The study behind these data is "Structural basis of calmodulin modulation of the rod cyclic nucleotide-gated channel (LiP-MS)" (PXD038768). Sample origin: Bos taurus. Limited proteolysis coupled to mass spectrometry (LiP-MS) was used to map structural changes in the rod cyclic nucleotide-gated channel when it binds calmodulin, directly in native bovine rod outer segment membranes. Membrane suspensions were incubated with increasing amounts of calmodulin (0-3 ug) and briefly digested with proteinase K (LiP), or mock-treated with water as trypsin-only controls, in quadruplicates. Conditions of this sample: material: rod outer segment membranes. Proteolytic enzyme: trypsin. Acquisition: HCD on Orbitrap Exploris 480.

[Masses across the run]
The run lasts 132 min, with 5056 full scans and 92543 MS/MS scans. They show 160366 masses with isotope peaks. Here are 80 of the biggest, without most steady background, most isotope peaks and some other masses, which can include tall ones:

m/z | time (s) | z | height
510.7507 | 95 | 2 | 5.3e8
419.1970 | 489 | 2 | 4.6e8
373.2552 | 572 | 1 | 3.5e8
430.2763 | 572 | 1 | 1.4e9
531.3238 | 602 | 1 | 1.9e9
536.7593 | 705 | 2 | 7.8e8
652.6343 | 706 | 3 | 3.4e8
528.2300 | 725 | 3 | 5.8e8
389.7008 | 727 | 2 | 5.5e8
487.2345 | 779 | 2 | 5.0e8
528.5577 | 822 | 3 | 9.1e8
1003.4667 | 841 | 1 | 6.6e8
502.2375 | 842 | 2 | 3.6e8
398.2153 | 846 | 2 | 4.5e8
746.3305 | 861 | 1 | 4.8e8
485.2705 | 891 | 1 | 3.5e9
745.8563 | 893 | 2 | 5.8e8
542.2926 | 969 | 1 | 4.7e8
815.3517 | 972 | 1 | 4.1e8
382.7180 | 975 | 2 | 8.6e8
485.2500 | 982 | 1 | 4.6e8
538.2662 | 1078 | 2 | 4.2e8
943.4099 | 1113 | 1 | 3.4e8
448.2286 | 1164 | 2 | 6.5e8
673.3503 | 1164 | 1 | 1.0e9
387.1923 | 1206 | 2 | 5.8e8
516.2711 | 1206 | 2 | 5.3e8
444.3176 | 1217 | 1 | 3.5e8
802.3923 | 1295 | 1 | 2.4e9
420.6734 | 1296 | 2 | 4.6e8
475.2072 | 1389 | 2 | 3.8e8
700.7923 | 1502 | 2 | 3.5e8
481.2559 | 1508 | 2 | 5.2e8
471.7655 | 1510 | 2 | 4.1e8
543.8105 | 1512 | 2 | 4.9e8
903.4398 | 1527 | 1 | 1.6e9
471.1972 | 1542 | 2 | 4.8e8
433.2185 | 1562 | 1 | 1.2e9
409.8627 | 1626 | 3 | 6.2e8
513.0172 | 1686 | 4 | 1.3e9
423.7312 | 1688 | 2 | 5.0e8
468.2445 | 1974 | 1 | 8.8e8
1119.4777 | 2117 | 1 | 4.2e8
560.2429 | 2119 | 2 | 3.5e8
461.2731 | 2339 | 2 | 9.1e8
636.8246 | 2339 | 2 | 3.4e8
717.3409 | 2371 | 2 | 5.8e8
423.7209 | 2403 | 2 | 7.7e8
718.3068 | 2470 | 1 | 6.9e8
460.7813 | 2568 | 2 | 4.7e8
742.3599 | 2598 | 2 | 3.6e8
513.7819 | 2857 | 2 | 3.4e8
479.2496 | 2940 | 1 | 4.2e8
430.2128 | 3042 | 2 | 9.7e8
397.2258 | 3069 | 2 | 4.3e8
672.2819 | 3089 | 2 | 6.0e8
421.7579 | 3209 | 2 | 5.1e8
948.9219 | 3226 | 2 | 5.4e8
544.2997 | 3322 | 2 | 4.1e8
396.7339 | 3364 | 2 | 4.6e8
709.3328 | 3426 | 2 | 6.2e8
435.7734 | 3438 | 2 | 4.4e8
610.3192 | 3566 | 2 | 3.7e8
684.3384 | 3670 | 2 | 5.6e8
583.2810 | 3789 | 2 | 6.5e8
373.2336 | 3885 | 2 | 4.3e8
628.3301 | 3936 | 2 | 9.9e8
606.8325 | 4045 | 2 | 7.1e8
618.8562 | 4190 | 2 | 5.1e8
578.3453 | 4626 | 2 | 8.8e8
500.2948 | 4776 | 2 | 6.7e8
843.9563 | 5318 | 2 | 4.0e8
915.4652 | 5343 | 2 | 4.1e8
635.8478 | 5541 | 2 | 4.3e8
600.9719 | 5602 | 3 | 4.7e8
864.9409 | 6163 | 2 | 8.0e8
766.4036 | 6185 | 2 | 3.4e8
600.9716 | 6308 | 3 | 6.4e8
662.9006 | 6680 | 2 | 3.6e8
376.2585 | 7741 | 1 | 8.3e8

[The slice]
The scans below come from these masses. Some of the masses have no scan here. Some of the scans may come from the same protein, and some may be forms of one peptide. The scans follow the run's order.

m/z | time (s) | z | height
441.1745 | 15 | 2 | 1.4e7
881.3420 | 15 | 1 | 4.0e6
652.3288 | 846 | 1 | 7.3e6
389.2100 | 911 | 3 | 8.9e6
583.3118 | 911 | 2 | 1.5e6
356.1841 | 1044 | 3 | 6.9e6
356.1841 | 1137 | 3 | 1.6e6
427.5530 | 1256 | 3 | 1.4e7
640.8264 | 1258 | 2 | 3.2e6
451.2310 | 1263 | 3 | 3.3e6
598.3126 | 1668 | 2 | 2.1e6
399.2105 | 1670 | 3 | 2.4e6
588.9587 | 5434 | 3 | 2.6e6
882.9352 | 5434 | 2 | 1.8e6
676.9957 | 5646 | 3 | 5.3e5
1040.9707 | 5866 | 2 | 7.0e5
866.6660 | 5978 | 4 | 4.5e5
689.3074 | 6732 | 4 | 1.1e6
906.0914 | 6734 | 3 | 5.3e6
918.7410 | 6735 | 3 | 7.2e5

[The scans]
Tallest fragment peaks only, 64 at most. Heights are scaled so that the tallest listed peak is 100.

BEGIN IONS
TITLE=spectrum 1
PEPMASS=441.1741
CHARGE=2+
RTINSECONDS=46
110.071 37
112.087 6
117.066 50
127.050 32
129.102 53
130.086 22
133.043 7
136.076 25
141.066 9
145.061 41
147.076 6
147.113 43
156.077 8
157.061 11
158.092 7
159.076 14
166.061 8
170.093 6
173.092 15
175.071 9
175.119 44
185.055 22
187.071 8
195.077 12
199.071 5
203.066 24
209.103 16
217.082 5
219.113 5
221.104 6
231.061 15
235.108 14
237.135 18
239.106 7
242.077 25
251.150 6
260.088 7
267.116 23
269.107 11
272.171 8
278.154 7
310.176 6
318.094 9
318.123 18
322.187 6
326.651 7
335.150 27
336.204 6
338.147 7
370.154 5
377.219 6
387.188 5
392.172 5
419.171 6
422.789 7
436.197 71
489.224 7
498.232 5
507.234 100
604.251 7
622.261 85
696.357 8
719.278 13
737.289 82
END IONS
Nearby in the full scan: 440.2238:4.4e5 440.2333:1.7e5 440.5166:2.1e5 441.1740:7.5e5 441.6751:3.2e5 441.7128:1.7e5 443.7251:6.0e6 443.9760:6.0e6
What it could be:
1. GSDDATC(+57.02)R, 0.99
Protein: Guanine nucleotide-binding protein G(I)/G(S)/G(T) subunit beta-1 (GNB1, P62871) (or a close relative)
Peak annotations:
112.087  Imm-R-NH3
117.066  a2
127.050  b2-H2O
133.043  Imm-C(cam)
145.061  b2
158.092  y1-NH3
159.076  internal DA-CO
173.092  internal AT
175.071  internal SD-CO
175.119  y1
185.055  internal SD-H2O
187.071  internal DA
203.066  internal SD
231.061  internal DD
242.077  b3-H2O
260.088  b3
318.094  internal SDD
318.123  y2-NH3
335.150  y2
419.171  y3-NH3
436.197  y3
489.224  y4-H2O
507.234  y4
604.251  y5-H2O
622.261  y5
719.278  y6-H2O
737.289  y6

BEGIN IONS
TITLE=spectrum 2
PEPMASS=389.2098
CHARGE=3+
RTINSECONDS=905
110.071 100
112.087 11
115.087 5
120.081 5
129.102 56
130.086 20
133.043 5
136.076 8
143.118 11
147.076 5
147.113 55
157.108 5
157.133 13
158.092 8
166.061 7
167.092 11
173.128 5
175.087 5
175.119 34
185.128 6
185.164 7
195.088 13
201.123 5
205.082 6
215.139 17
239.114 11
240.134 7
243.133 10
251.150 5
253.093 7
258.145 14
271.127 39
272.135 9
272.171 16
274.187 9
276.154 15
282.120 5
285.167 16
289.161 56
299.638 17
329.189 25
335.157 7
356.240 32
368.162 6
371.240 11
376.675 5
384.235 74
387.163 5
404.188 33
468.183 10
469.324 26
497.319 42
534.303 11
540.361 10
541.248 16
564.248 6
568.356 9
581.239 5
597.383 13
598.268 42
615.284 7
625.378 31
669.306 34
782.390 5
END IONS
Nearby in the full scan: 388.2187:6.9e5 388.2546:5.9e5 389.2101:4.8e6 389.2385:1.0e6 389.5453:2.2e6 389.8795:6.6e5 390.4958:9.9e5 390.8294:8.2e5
What it could be:
1. RAGVLAGHDNR, 0.99
Protein: Guanine nucleotide-binding protein G(I)/G(S)/G(T) subunit beta-1 (GNB1, P62871) (or a close relative)
Peak annotations:
110.071  Imm-H
112.087  Imm-R-NH3
157.108  y1-H2O
157.133  internal LA-CO
158.092  y1-NH3
167.092  internal GH-CO
175.119  y1
185.128  internal LA
195.088  internal GH
253.093  internal HD
271.127  y4^2
272.135  y2-NH3
285.167  b3
289.161  y2
299.638  y5^2
335.157  y6^2
356.240  a4
384.235  b4
387.163  y3-NH3
404.188  y3
469.324  a5
497.319  b5
540.361  a6
541.248  y4
568.356  b6
581.239  y5-NH3
597.383  a7
598.268  y5
625.378  b7
669.306  y6
782.390  y7

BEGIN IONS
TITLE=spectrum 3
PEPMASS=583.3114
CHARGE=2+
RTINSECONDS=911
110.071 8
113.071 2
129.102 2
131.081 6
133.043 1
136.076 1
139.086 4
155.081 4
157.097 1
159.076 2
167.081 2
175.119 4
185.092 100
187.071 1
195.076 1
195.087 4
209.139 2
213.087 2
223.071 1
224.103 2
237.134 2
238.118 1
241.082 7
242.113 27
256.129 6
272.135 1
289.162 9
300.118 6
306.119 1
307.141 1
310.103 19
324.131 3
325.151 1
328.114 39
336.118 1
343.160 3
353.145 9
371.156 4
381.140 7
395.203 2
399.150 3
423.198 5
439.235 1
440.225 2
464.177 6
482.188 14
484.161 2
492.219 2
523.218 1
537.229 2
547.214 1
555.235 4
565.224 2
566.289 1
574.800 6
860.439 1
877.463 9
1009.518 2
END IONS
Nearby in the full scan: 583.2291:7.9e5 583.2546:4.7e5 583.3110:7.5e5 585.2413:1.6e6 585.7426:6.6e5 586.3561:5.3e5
What it could be: unknown

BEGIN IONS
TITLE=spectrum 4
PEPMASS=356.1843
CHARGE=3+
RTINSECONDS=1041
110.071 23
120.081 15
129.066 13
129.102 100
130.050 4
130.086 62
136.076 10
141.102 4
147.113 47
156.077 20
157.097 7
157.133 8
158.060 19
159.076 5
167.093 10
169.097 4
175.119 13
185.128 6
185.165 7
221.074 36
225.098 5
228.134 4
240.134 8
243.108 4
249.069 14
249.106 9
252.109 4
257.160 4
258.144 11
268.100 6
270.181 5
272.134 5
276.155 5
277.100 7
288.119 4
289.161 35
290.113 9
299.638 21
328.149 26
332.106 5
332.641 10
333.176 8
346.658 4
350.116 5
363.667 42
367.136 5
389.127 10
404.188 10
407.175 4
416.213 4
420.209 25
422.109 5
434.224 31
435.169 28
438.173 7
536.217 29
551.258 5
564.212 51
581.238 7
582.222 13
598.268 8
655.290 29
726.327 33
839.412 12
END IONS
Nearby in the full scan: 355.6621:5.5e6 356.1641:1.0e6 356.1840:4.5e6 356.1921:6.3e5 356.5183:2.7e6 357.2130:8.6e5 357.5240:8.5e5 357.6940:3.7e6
Relative to scan 2, the neutral mass is about 99.08 Da lighter. Recurring here: that scan's y1, y2 and y3.
What it could be:
1. AGVLAGH(+57.02)DNR, 0.75
Protein: Guanine nucleotide-binding protein G(I)/G(S)/G(T) subunit beta-1 (GNB1, P62871) (or a close relative), if the peptide is right
Peak annotations:
110.071  Imm-H
129.066  b2
175.119  y1
228.134  b3
270.181  internal GVL
272.134  y2-NH3
289.161  y2
299.638  y4^2
328.149  y5^2
363.667  y6^2
367.136  internal GH(+57.02)D
404.188  y3
420.209  y7^2
438.173  internal AGH(+57.02)D
581.238  y4-NH3
598.268  y4
655.290  y5
726.327  y6
839.412  y7

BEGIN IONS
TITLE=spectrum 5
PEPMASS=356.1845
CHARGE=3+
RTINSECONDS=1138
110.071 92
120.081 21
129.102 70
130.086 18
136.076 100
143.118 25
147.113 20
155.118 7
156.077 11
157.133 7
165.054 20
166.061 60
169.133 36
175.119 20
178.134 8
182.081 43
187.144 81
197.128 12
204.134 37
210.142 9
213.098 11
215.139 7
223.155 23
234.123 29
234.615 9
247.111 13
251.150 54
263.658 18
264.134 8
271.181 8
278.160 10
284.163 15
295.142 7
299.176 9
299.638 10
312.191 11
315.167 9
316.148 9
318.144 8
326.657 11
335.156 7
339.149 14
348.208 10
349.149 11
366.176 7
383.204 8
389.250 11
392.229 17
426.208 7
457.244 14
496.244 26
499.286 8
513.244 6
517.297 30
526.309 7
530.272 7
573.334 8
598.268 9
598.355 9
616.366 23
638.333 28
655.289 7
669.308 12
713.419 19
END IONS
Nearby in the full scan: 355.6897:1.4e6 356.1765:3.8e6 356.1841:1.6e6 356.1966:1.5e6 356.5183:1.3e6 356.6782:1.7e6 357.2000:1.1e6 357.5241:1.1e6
What it could be: unassigned

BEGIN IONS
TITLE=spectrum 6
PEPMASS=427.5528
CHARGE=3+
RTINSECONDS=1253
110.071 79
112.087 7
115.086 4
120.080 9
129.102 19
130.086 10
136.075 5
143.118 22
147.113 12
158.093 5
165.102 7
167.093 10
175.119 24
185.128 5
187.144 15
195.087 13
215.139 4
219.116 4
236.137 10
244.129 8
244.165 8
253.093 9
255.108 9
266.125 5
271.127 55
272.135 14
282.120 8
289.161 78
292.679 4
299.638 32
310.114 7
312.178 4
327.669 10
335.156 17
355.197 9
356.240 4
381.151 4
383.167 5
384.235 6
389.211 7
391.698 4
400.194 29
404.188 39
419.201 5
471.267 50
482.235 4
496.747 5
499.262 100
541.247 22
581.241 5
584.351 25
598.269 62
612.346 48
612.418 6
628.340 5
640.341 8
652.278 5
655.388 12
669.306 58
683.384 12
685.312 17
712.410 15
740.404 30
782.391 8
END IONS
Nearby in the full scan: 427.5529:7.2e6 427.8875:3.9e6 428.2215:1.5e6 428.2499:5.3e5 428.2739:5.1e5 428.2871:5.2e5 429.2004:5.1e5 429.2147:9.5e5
Relative to scan 2, this peptide measures about 115.03 Da heavier. Recurring here: scan 2's y3, y4, y4^2, y5, y5^2, y6, y6^2 and y7. Shifted by that mass: that scan's b3 to 400.194 (b4 here), b4 to 499.262 (b5 here), b5 to 612.346 (b6 here), b6 to 683.384 (b7 here), b7 to 740.404 (b8 here).
What it could be:
1. DRAGVLAGHDNR, 0.99
Protein: Guanine nucleotide-binding protein G(I)/G(S)/G(T) subunit beta-1 (GNB1, P62871) (or a close relative)
Peak annotations:
110.071  Imm-H
112.087  Imm-R-NH3
158.093  y1-NH3
167.093  internal GH-CO
175.119  y1
185.128  internal LA
195.087  internal GH
253.093  internal HD
255.108  b2-NH3
266.125  internal AGH
271.127  y4^2
272.135  b2
289.161  y2
299.638  y5^2
310.114  internal GHD
335.156  y6^2
381.151  internal AGHD
383.167  b4-NH3
384.235  internal RAGV
389.211  y11^3
391.698  y7^2
400.194  b4
404.188  y3
471.267  a5
482.235  b5-NH3
496.747  b10^2
499.262  b5
541.247  y4
581.241  y5-NH3
584.351  a6
598.269  y5
612.346  b6
652.278  y6-NH3
655.388  a7
669.306  y6
683.384  b7
712.410  a8
740.404  b8
782.391  y7

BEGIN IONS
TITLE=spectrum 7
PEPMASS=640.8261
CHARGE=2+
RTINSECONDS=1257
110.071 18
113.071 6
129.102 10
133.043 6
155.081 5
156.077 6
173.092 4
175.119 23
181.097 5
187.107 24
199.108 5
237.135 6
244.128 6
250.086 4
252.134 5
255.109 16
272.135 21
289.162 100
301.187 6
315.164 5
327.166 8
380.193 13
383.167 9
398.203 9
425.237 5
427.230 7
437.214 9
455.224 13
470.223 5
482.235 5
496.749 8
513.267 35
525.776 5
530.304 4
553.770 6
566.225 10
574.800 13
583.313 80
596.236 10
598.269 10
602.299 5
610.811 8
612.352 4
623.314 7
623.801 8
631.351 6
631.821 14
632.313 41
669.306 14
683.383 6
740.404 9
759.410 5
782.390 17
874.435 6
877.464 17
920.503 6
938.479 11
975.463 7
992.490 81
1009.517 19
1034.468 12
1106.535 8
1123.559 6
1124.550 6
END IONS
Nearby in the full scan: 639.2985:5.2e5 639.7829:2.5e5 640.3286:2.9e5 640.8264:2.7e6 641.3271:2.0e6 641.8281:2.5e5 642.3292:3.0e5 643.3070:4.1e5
The same neutral mass as scan 6, in a different charge state and at about the same time. Shared peaks include that scan's b7, b8, b10^2, y1, y2, y5, y6 and y7.
What it could be:
1. DRAGVLAGHDNR, 0.99
Protein: Guanine nucleotide-binding protein G(I)/G(S)/G(T) subunit beta-1 (GNB1, P62871) (or a close relative)
Peak annotations:
110.071  Imm-H
175.119  y1
255.109  b2-NH3
272.135  b2
289.162  y2
383.167  b4-NH3
482.235  b5-NH3
496.749  b10^2
553.770  b11^2
574.800  y11-NH3^2
583.313  y11^2
598.269  y5
612.352  b6
631.821  parent-H2O^2
632.313  parent-NH3^2
669.306  y6
683.383  b7
740.404  b8
782.390  y7
877.464  b9
938.479  y9
975.463  b10-NH3
992.490  b10
1009.517  y10
1106.535  b11

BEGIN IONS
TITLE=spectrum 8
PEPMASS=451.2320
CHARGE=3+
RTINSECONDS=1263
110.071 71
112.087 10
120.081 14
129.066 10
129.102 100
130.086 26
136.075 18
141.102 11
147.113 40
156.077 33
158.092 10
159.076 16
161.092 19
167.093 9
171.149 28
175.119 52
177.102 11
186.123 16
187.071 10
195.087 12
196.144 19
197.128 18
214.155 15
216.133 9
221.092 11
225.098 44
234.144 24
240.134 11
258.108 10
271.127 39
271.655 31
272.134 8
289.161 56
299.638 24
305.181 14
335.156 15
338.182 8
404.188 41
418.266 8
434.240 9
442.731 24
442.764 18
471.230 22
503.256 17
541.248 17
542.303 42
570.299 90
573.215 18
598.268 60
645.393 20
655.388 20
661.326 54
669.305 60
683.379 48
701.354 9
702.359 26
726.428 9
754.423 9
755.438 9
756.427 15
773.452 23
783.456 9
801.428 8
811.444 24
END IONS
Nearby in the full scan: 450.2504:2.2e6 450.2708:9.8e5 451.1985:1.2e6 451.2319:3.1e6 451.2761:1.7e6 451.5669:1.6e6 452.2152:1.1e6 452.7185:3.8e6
Compared with scan 7, the neutral mass is about 71.04 Da heavier. Recurring here: scan 7's y1, y2, y5 and y6. Moved by the same mass: that scan's b6 to 683.379 (b7 here), b7 to 754.423 (b8 here), b8 to 811.444 (b9 here).
What it could be:
1. ADRAGVLAGHDNR, 0.99
Protein: Guanine nucleotide-binding protein G(I)/G(S)/G(T) subunit beta-1 (GNB1, P62871)
Peak annotations:
110.071  Imm-H
112.087  Imm-R-NH3
129.066  internal AG
158.092  y1-NH3
159.076  a2
167.093  internal GH-CO
175.119  y1
187.071  b2
195.087  internal GH
271.127  y4^2
272.134  y2-NH3
289.161  y2
299.638  y5^2
335.156  y6^2
404.188  y3
471.230  b5
541.248  y4
542.303  a6
570.299  b6
598.268  y5
655.388  a7
669.305  y6
683.379  b7
726.428  a8
754.423  b8
811.444  b9
Probably co-isolated: KQNLLASK, charge 2, m/z 451.28; its peaks: y1 147.113, y2 234.144, y3 305.181, y4 418.266, y6 645.393, b7 755.438, y7 773.452

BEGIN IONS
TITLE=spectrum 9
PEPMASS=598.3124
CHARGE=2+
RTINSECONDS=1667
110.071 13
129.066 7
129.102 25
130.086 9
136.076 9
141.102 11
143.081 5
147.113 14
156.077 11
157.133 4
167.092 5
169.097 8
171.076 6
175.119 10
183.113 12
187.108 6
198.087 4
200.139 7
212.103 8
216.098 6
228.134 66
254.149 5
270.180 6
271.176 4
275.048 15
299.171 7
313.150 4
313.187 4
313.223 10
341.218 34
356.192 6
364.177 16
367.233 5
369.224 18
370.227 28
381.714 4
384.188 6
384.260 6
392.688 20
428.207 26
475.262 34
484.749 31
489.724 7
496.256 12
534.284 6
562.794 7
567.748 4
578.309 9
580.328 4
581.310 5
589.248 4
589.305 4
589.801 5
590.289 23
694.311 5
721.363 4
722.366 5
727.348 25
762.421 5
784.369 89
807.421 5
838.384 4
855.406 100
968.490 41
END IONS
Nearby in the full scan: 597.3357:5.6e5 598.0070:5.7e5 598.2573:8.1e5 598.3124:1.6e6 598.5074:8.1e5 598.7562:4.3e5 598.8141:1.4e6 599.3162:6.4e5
What it could be:
1. AGVLAGHDNRVS, 0.99
Protein: Guanine nucleotide-binding protein G(I)/G(S)/G(T) subunit beta-1 (GNB1, P62871) (or a close relative)
Peak annotations:
110.071  Imm-H
129.066  b2
187.108  y2-H2O
200.139  a3
228.134  b3
270.180  internal GVL
313.223  a4
341.218  b4
364.177  y6^2
392.688  y7^2
428.207  y8^2
475.262  y4
484.749  y9^2
496.256  b10^2
534.284  y10^2
562.794  y11^2
589.305  parent-H2O^2
589.801  parent-NH3^2
590.289  y5
721.363  b8
727.348  y6
784.369  y7
838.384  y8-NH3
855.406  y8
968.490  y9

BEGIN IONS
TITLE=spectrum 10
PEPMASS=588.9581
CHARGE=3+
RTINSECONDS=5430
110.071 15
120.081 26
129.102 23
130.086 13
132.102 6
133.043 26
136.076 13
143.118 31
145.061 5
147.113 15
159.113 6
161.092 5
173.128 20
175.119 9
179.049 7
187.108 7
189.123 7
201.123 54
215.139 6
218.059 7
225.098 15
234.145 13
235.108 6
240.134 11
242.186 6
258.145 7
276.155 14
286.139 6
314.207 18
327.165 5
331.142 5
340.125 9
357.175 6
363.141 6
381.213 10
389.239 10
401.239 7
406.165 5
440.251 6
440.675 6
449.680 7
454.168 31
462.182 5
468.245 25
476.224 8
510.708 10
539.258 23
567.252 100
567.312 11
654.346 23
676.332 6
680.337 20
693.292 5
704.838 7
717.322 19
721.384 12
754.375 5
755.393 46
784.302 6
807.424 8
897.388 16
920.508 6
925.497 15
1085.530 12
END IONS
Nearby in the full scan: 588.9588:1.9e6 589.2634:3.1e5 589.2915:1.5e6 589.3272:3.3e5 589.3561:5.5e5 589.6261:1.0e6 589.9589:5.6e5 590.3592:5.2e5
What it could be:
1. SHDNIIC(+57.02)GITSVSFSK, 0.99
Protein: Guanine nucleotide-binding protein G(I)/G(S)/G(T) subunit beta-1 (GNB1, P62871)
Peak annotations:
110.071  Imm-H
120.081  Imm-F
129.102  y1-H2O
130.086  y1-NH3
133.043  Imm-C(cam)
147.113  y1
159.113  internal SV-CO
187.108  internal SV
215.139  internal IT
218.059  internal C(+57.02)G
225.098  b2
234.145  y2
235.108  internal SF
331.142  internal IC(+57.02)G
340.125  b3
381.213  y3
401.239  internal ITSV
454.168  b4
468.245  y4
539.258  a5
567.252  b5
567.312  y5
654.346  y6
680.337  b6
755.393  y7
897.388  b8
925.497  y9
1085.530  y10

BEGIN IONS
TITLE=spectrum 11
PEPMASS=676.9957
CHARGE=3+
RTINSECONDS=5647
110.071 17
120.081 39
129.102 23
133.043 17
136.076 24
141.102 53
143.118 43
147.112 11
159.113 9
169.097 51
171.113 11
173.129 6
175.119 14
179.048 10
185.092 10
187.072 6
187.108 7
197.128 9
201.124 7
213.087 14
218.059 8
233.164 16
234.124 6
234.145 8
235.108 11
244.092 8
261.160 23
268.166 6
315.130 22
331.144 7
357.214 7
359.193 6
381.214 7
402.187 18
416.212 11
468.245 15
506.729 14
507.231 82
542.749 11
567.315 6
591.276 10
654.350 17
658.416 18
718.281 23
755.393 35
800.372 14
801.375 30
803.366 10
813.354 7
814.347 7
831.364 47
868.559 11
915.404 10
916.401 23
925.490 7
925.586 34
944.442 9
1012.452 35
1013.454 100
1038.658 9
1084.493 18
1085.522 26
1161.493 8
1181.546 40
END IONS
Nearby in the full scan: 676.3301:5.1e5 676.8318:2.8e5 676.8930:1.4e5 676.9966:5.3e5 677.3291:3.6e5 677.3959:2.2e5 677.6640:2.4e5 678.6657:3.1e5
Relative to scan 10, the neutral mass is about 264.11 Da heavier. Shared peaks include scan 10's y2, y3, y4, y5, y6, y7, y9 and y10. Shifted by that mass: that scan's b4 to 718.281 (b6 here), b5 to 831.364 (b7 here), b6 to 944.442 (b8 here), b8 to 1161.493 (b10 here).
What it could be:
1. TYSHDNIIC(+57.02)GITSVSFSK, 0.99
Protein: Guanine nucleotide-binding protein G(I)/G(S)/G(T) subunit beta-1 (GNB1, P62871)
Peak annotations:
110.071  Imm-H
120.081  Imm-F
129.102  y1-H2O
133.043  Imm-C(cam)
136.076  Imm-Y
147.112  y1
234.145  y2
331.144  internal IC(+57.02)G
359.193  internal GITS
381.214  y3
468.245  y4
567.315  y5
654.350  y6
718.281  b6
755.393  y7
803.366  a7
813.354  b7-H2O
814.347  b7-NH3
831.364  b7
925.490  y9
944.442  b8
1085.522  y10
1161.493  b10

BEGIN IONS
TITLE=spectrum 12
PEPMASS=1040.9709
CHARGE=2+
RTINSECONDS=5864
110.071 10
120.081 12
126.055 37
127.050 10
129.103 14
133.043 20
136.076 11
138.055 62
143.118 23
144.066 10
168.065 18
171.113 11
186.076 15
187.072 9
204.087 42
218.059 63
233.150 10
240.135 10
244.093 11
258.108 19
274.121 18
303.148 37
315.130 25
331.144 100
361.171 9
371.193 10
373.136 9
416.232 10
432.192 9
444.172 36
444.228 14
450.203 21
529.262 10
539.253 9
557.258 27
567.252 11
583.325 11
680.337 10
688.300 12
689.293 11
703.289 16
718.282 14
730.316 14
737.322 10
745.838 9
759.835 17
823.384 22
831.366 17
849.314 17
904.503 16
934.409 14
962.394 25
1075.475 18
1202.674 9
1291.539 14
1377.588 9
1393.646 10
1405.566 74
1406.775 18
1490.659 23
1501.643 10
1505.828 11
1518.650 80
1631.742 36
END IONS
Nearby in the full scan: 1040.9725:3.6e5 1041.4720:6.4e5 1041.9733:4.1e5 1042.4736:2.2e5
What it could be:
1. ADQELMTYSHDNIIC(+57.02)GIT, 0.99
Protein: Guanine nucleotide-binding protein G(I)/G(S)/G(T) subunit beta-1 (GNB1, P62871)
Peak annotations:
110.071  Imm-H
133.043  Imm-C(cam)
136.076  Imm-Y
187.072  b2
233.150  y2
315.130  b3
331.144  internal IC(+57.02)G
371.193  internal QEL
373.136  internal DQE
432.192  y4-H2O
444.172  b4
444.228  internal IIC(+57.02)G
450.203  y4
529.262  a5
539.253  b5-H2O
557.258  b5
688.300  b6
703.289  b12^2
759.835  b13^2
1291.539  b11
1393.646  y12
1405.566  b12
1490.659  a13
1518.650  b13
1631.742  b14

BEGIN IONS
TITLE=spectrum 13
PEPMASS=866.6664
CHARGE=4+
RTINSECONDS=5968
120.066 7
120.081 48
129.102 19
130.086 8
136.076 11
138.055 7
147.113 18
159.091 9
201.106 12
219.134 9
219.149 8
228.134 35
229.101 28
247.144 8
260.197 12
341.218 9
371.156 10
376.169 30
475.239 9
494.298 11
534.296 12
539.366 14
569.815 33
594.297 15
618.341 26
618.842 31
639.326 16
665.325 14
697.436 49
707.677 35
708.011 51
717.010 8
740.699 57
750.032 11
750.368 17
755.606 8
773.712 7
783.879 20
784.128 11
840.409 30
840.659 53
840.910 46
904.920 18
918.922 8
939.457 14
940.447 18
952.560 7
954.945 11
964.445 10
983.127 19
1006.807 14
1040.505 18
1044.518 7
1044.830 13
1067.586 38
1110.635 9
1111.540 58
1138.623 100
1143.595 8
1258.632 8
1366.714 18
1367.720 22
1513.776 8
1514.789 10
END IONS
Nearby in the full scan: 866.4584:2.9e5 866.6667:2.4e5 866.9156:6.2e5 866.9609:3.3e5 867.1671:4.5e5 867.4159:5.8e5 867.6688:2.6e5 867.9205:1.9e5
What it could be: unidentified

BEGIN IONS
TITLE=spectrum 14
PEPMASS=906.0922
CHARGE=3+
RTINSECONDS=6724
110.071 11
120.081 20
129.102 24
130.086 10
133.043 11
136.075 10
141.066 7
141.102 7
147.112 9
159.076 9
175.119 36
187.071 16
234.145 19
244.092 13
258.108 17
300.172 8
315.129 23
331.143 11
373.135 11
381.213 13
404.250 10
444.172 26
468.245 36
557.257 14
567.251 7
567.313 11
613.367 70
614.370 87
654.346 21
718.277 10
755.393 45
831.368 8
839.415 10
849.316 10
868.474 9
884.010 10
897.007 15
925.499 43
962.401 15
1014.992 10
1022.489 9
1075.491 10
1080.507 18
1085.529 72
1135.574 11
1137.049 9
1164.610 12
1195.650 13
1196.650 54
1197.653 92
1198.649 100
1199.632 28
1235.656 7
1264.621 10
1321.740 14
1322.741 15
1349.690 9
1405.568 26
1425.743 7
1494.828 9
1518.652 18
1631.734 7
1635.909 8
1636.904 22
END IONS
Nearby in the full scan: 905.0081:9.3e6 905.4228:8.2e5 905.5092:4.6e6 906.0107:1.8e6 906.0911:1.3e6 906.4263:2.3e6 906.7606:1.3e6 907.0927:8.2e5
Relative to scan 12, this peptide measures about 635.33 Da heavier. The peaks in common include that scan's b2, b3, b4, b5, b12, b13 and b14. Shifted by that mass: scan 12's y2 to 868.474 (y8 here), y4 to 1085.529 (y10 here).
What it could be:
1. ADQELMTYSHDNIIC(+57.02)GITSVSFSK, 0.99
Protein: Guanine nucleotide-binding protein G(I)/G(S)/G(T) subunit beta-1 (GNB1, P62871)
Peak annotations:
110.071  Imm-H
120.081  Imm-F
129.102  y1-H2O
130.086  y1-NH3
133.043  Imm-C(cam)
136.075  Imm-Y
147.112  y1
159.076  a2
187.071  b2
234.145  y2
315.129  b3
331.143  internal IC(+57.02)G
373.135  internal DQE
381.213  y3
444.172  b4
468.245  y4
557.257  b5
567.313  y5
654.346  y6
755.393  y7
839.415  y15^2
868.474  y8
925.499  y9
1014.992  y18^2
1080.507  y19^2
1085.529  y10
1137.049  y20^2
1405.568  b12
1425.743  y13
1518.652  b13
1631.734  b14

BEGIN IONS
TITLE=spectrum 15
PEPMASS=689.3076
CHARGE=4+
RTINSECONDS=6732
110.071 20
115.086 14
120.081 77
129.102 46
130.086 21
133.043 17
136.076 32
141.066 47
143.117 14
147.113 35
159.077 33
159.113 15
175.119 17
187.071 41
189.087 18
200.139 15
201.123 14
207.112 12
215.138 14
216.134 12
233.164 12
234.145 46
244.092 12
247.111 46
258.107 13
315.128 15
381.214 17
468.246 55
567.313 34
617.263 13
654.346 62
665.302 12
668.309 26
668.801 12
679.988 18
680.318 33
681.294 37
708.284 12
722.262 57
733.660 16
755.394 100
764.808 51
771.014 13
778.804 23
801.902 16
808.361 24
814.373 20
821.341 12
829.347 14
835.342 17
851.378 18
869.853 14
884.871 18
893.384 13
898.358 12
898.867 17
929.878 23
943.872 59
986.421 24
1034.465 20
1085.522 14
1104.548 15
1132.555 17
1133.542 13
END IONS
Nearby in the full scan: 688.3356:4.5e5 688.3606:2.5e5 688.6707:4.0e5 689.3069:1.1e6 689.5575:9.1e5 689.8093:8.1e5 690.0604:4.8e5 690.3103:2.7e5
Relative to scan 14, the neutral mass is about 37.95 Da heavier. Shared peaks include scan 14's y1, y2, y3, y4, y5, y6, y7 and y10.
What it could be:
1. ADQELMTYSHDNIIC(+57.02)GITSVSFSK, carrying a calcium ion in place of two protons (+37.947 Da) at an undetermined site, 0.90
Protein: Guanine nucleotide-binding protein G(I)/G(S)/G(T) subunit beta-1 (GNB1, P62871)
Peak annotations:
110.071  Imm-H
120.081  Imm-F
129.102  y1-H2O
130.086  y1-NH3
133.043  Imm-C(cam)
136.076  Imm-Y
147.113  y1
159.077  a2
187.071  b2
189.087  internal TS
215.138  internal IT
216.134  y2-H2O
234.145  y2
244.092  internal DQ
258.107  internal QE
315.128  b3
381.214  y3
468.246  y4
567.313  y5
654.346  y6
722.262  b12^2
755.394  y7
771.014  y20^3
778.804  b13^2
835.342  b14^2
943.872  b16^2
1085.522  y10

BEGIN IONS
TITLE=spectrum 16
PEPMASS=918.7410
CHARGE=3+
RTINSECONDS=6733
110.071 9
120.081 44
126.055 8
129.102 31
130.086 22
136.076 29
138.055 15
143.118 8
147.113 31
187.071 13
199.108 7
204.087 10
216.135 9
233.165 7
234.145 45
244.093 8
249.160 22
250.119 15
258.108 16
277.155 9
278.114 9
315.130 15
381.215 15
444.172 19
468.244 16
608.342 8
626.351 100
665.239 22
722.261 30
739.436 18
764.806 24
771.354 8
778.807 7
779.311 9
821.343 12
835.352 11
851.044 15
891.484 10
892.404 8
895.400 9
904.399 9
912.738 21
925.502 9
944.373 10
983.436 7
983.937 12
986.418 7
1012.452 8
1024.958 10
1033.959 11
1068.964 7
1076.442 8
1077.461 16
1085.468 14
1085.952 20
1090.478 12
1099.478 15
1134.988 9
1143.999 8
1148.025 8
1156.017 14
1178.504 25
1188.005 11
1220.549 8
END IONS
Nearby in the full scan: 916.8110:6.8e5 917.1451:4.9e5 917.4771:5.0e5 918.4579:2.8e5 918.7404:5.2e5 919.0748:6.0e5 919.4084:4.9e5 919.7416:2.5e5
The same neutral mass as scan 15, at another charge and at about the same time. Recurring here: that scan's b3, b12^2, b13^2, b14^2, y1, y2, y3 and y4.
What it could be:
1. ADQELMTYSHDNIIC(+57.02)GITSVSFSK plus a calcium ion in place of two protons (+37.947 Da), site not determined, 0.90
Protein: Guanine nucleotide-binding protein G(I)/G(S)/G(T) subunit beta-1 (GNB1, P62871)
Peak annotations:
110.071  Imm-H
120.081  Imm-F
129.102  y1-H2O
130.086  y1-NH3
136.076  Imm-Y
147.113  y1
187.071  b2
216.135  y2-H2O
234.145  y2
244.093  internal DQ
258.108  internal QE
315.130  b3
381.215  y3
444.172  b4
468.244  y4
665.239  b11^2
722.261  b12^2
778.807  b13^2
779.311  b13^2 isotope
835.352  b14^2
912.738  parent-H2O^3
925.502  y9
983.436  y17^2
983.937  y17^2 isotope
1024.958  y18-H2O^2
1033.959  y18^2
1090.478  y19-H2O^2
1099.478  y19^2
1134.988  b20-H2O^2
1143.999  b20^2
1156.017  y20^2
1178.504  b21-H2O^2
1220.549  y21^2

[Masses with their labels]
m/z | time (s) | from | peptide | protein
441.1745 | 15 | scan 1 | GSDDATC(+57.02)R | GNB1 (or a close relative)
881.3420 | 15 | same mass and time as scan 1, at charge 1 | GSDDATC(+57.02)R | GNB1 (or a close relative)
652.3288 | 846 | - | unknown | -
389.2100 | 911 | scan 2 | RAGVLAGHDNR | GNB1 (or a close relative)
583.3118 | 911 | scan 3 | unknown | -
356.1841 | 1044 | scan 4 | AGVLAGH(+57.02)DNR (uncertain) | GNB1 (or a close relative), if the peptide is right
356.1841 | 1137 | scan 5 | unknown | -
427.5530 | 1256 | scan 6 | DRAGVLAGHDNR | GNB1 (or a close relative)
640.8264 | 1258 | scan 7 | DRAGVLAGHDNR | GNB1 (or a close relative)
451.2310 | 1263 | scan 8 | ADRAGVLAGHDNR | GNB1
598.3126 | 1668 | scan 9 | AGVLAGHDNRVS | GNB1 (or a close relative)
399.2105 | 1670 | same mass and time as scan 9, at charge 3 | AGVLAGHDNRVS | GNB1 (or a close relative)
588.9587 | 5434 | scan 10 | SHDNIIC(+57.02)GITSVSFSK | GNB1
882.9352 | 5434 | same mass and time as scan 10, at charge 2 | SHDNIIC(+57.02)GITSVSFSK | GNB1
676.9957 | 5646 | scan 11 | TYSHDNIIC(+57.02)GITSVSFSK | GNB1
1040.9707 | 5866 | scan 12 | ADQELMTYSHDNIIC(+57.02)GIT | GNB1
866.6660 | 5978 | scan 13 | unknown | -
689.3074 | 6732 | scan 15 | ADQELMTYSHDNIIC(+57.02)GITSVSFSK + a calcium ion in place of two protons (+37.947 Da) (site open) | GNB1
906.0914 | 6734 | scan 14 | ADQELMTYSHDNIIC(+57.02)GITSVSFSK | GNB1
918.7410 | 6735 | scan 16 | ADQELMTYSHDNIIC(+57.02)GITSVSFSK, carrying a calcium ion in place of two protons (+37.947 Da) at an undetermined site | GNB1

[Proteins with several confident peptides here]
- Scans 1, 2, 6, 7, 8, 9, 10, 11, 12, 14, 15 and 16: 9 peptides of Guanine nucleotide-binding protein G(I)/G(S)/G(T) subunit beta-1 (GNB1, P62871). These scans cover residues 244-251, 257-280 and 302-316 of its 340 residues. 4 of the peptides could also come from a close relative. Scan 4 may belong here too.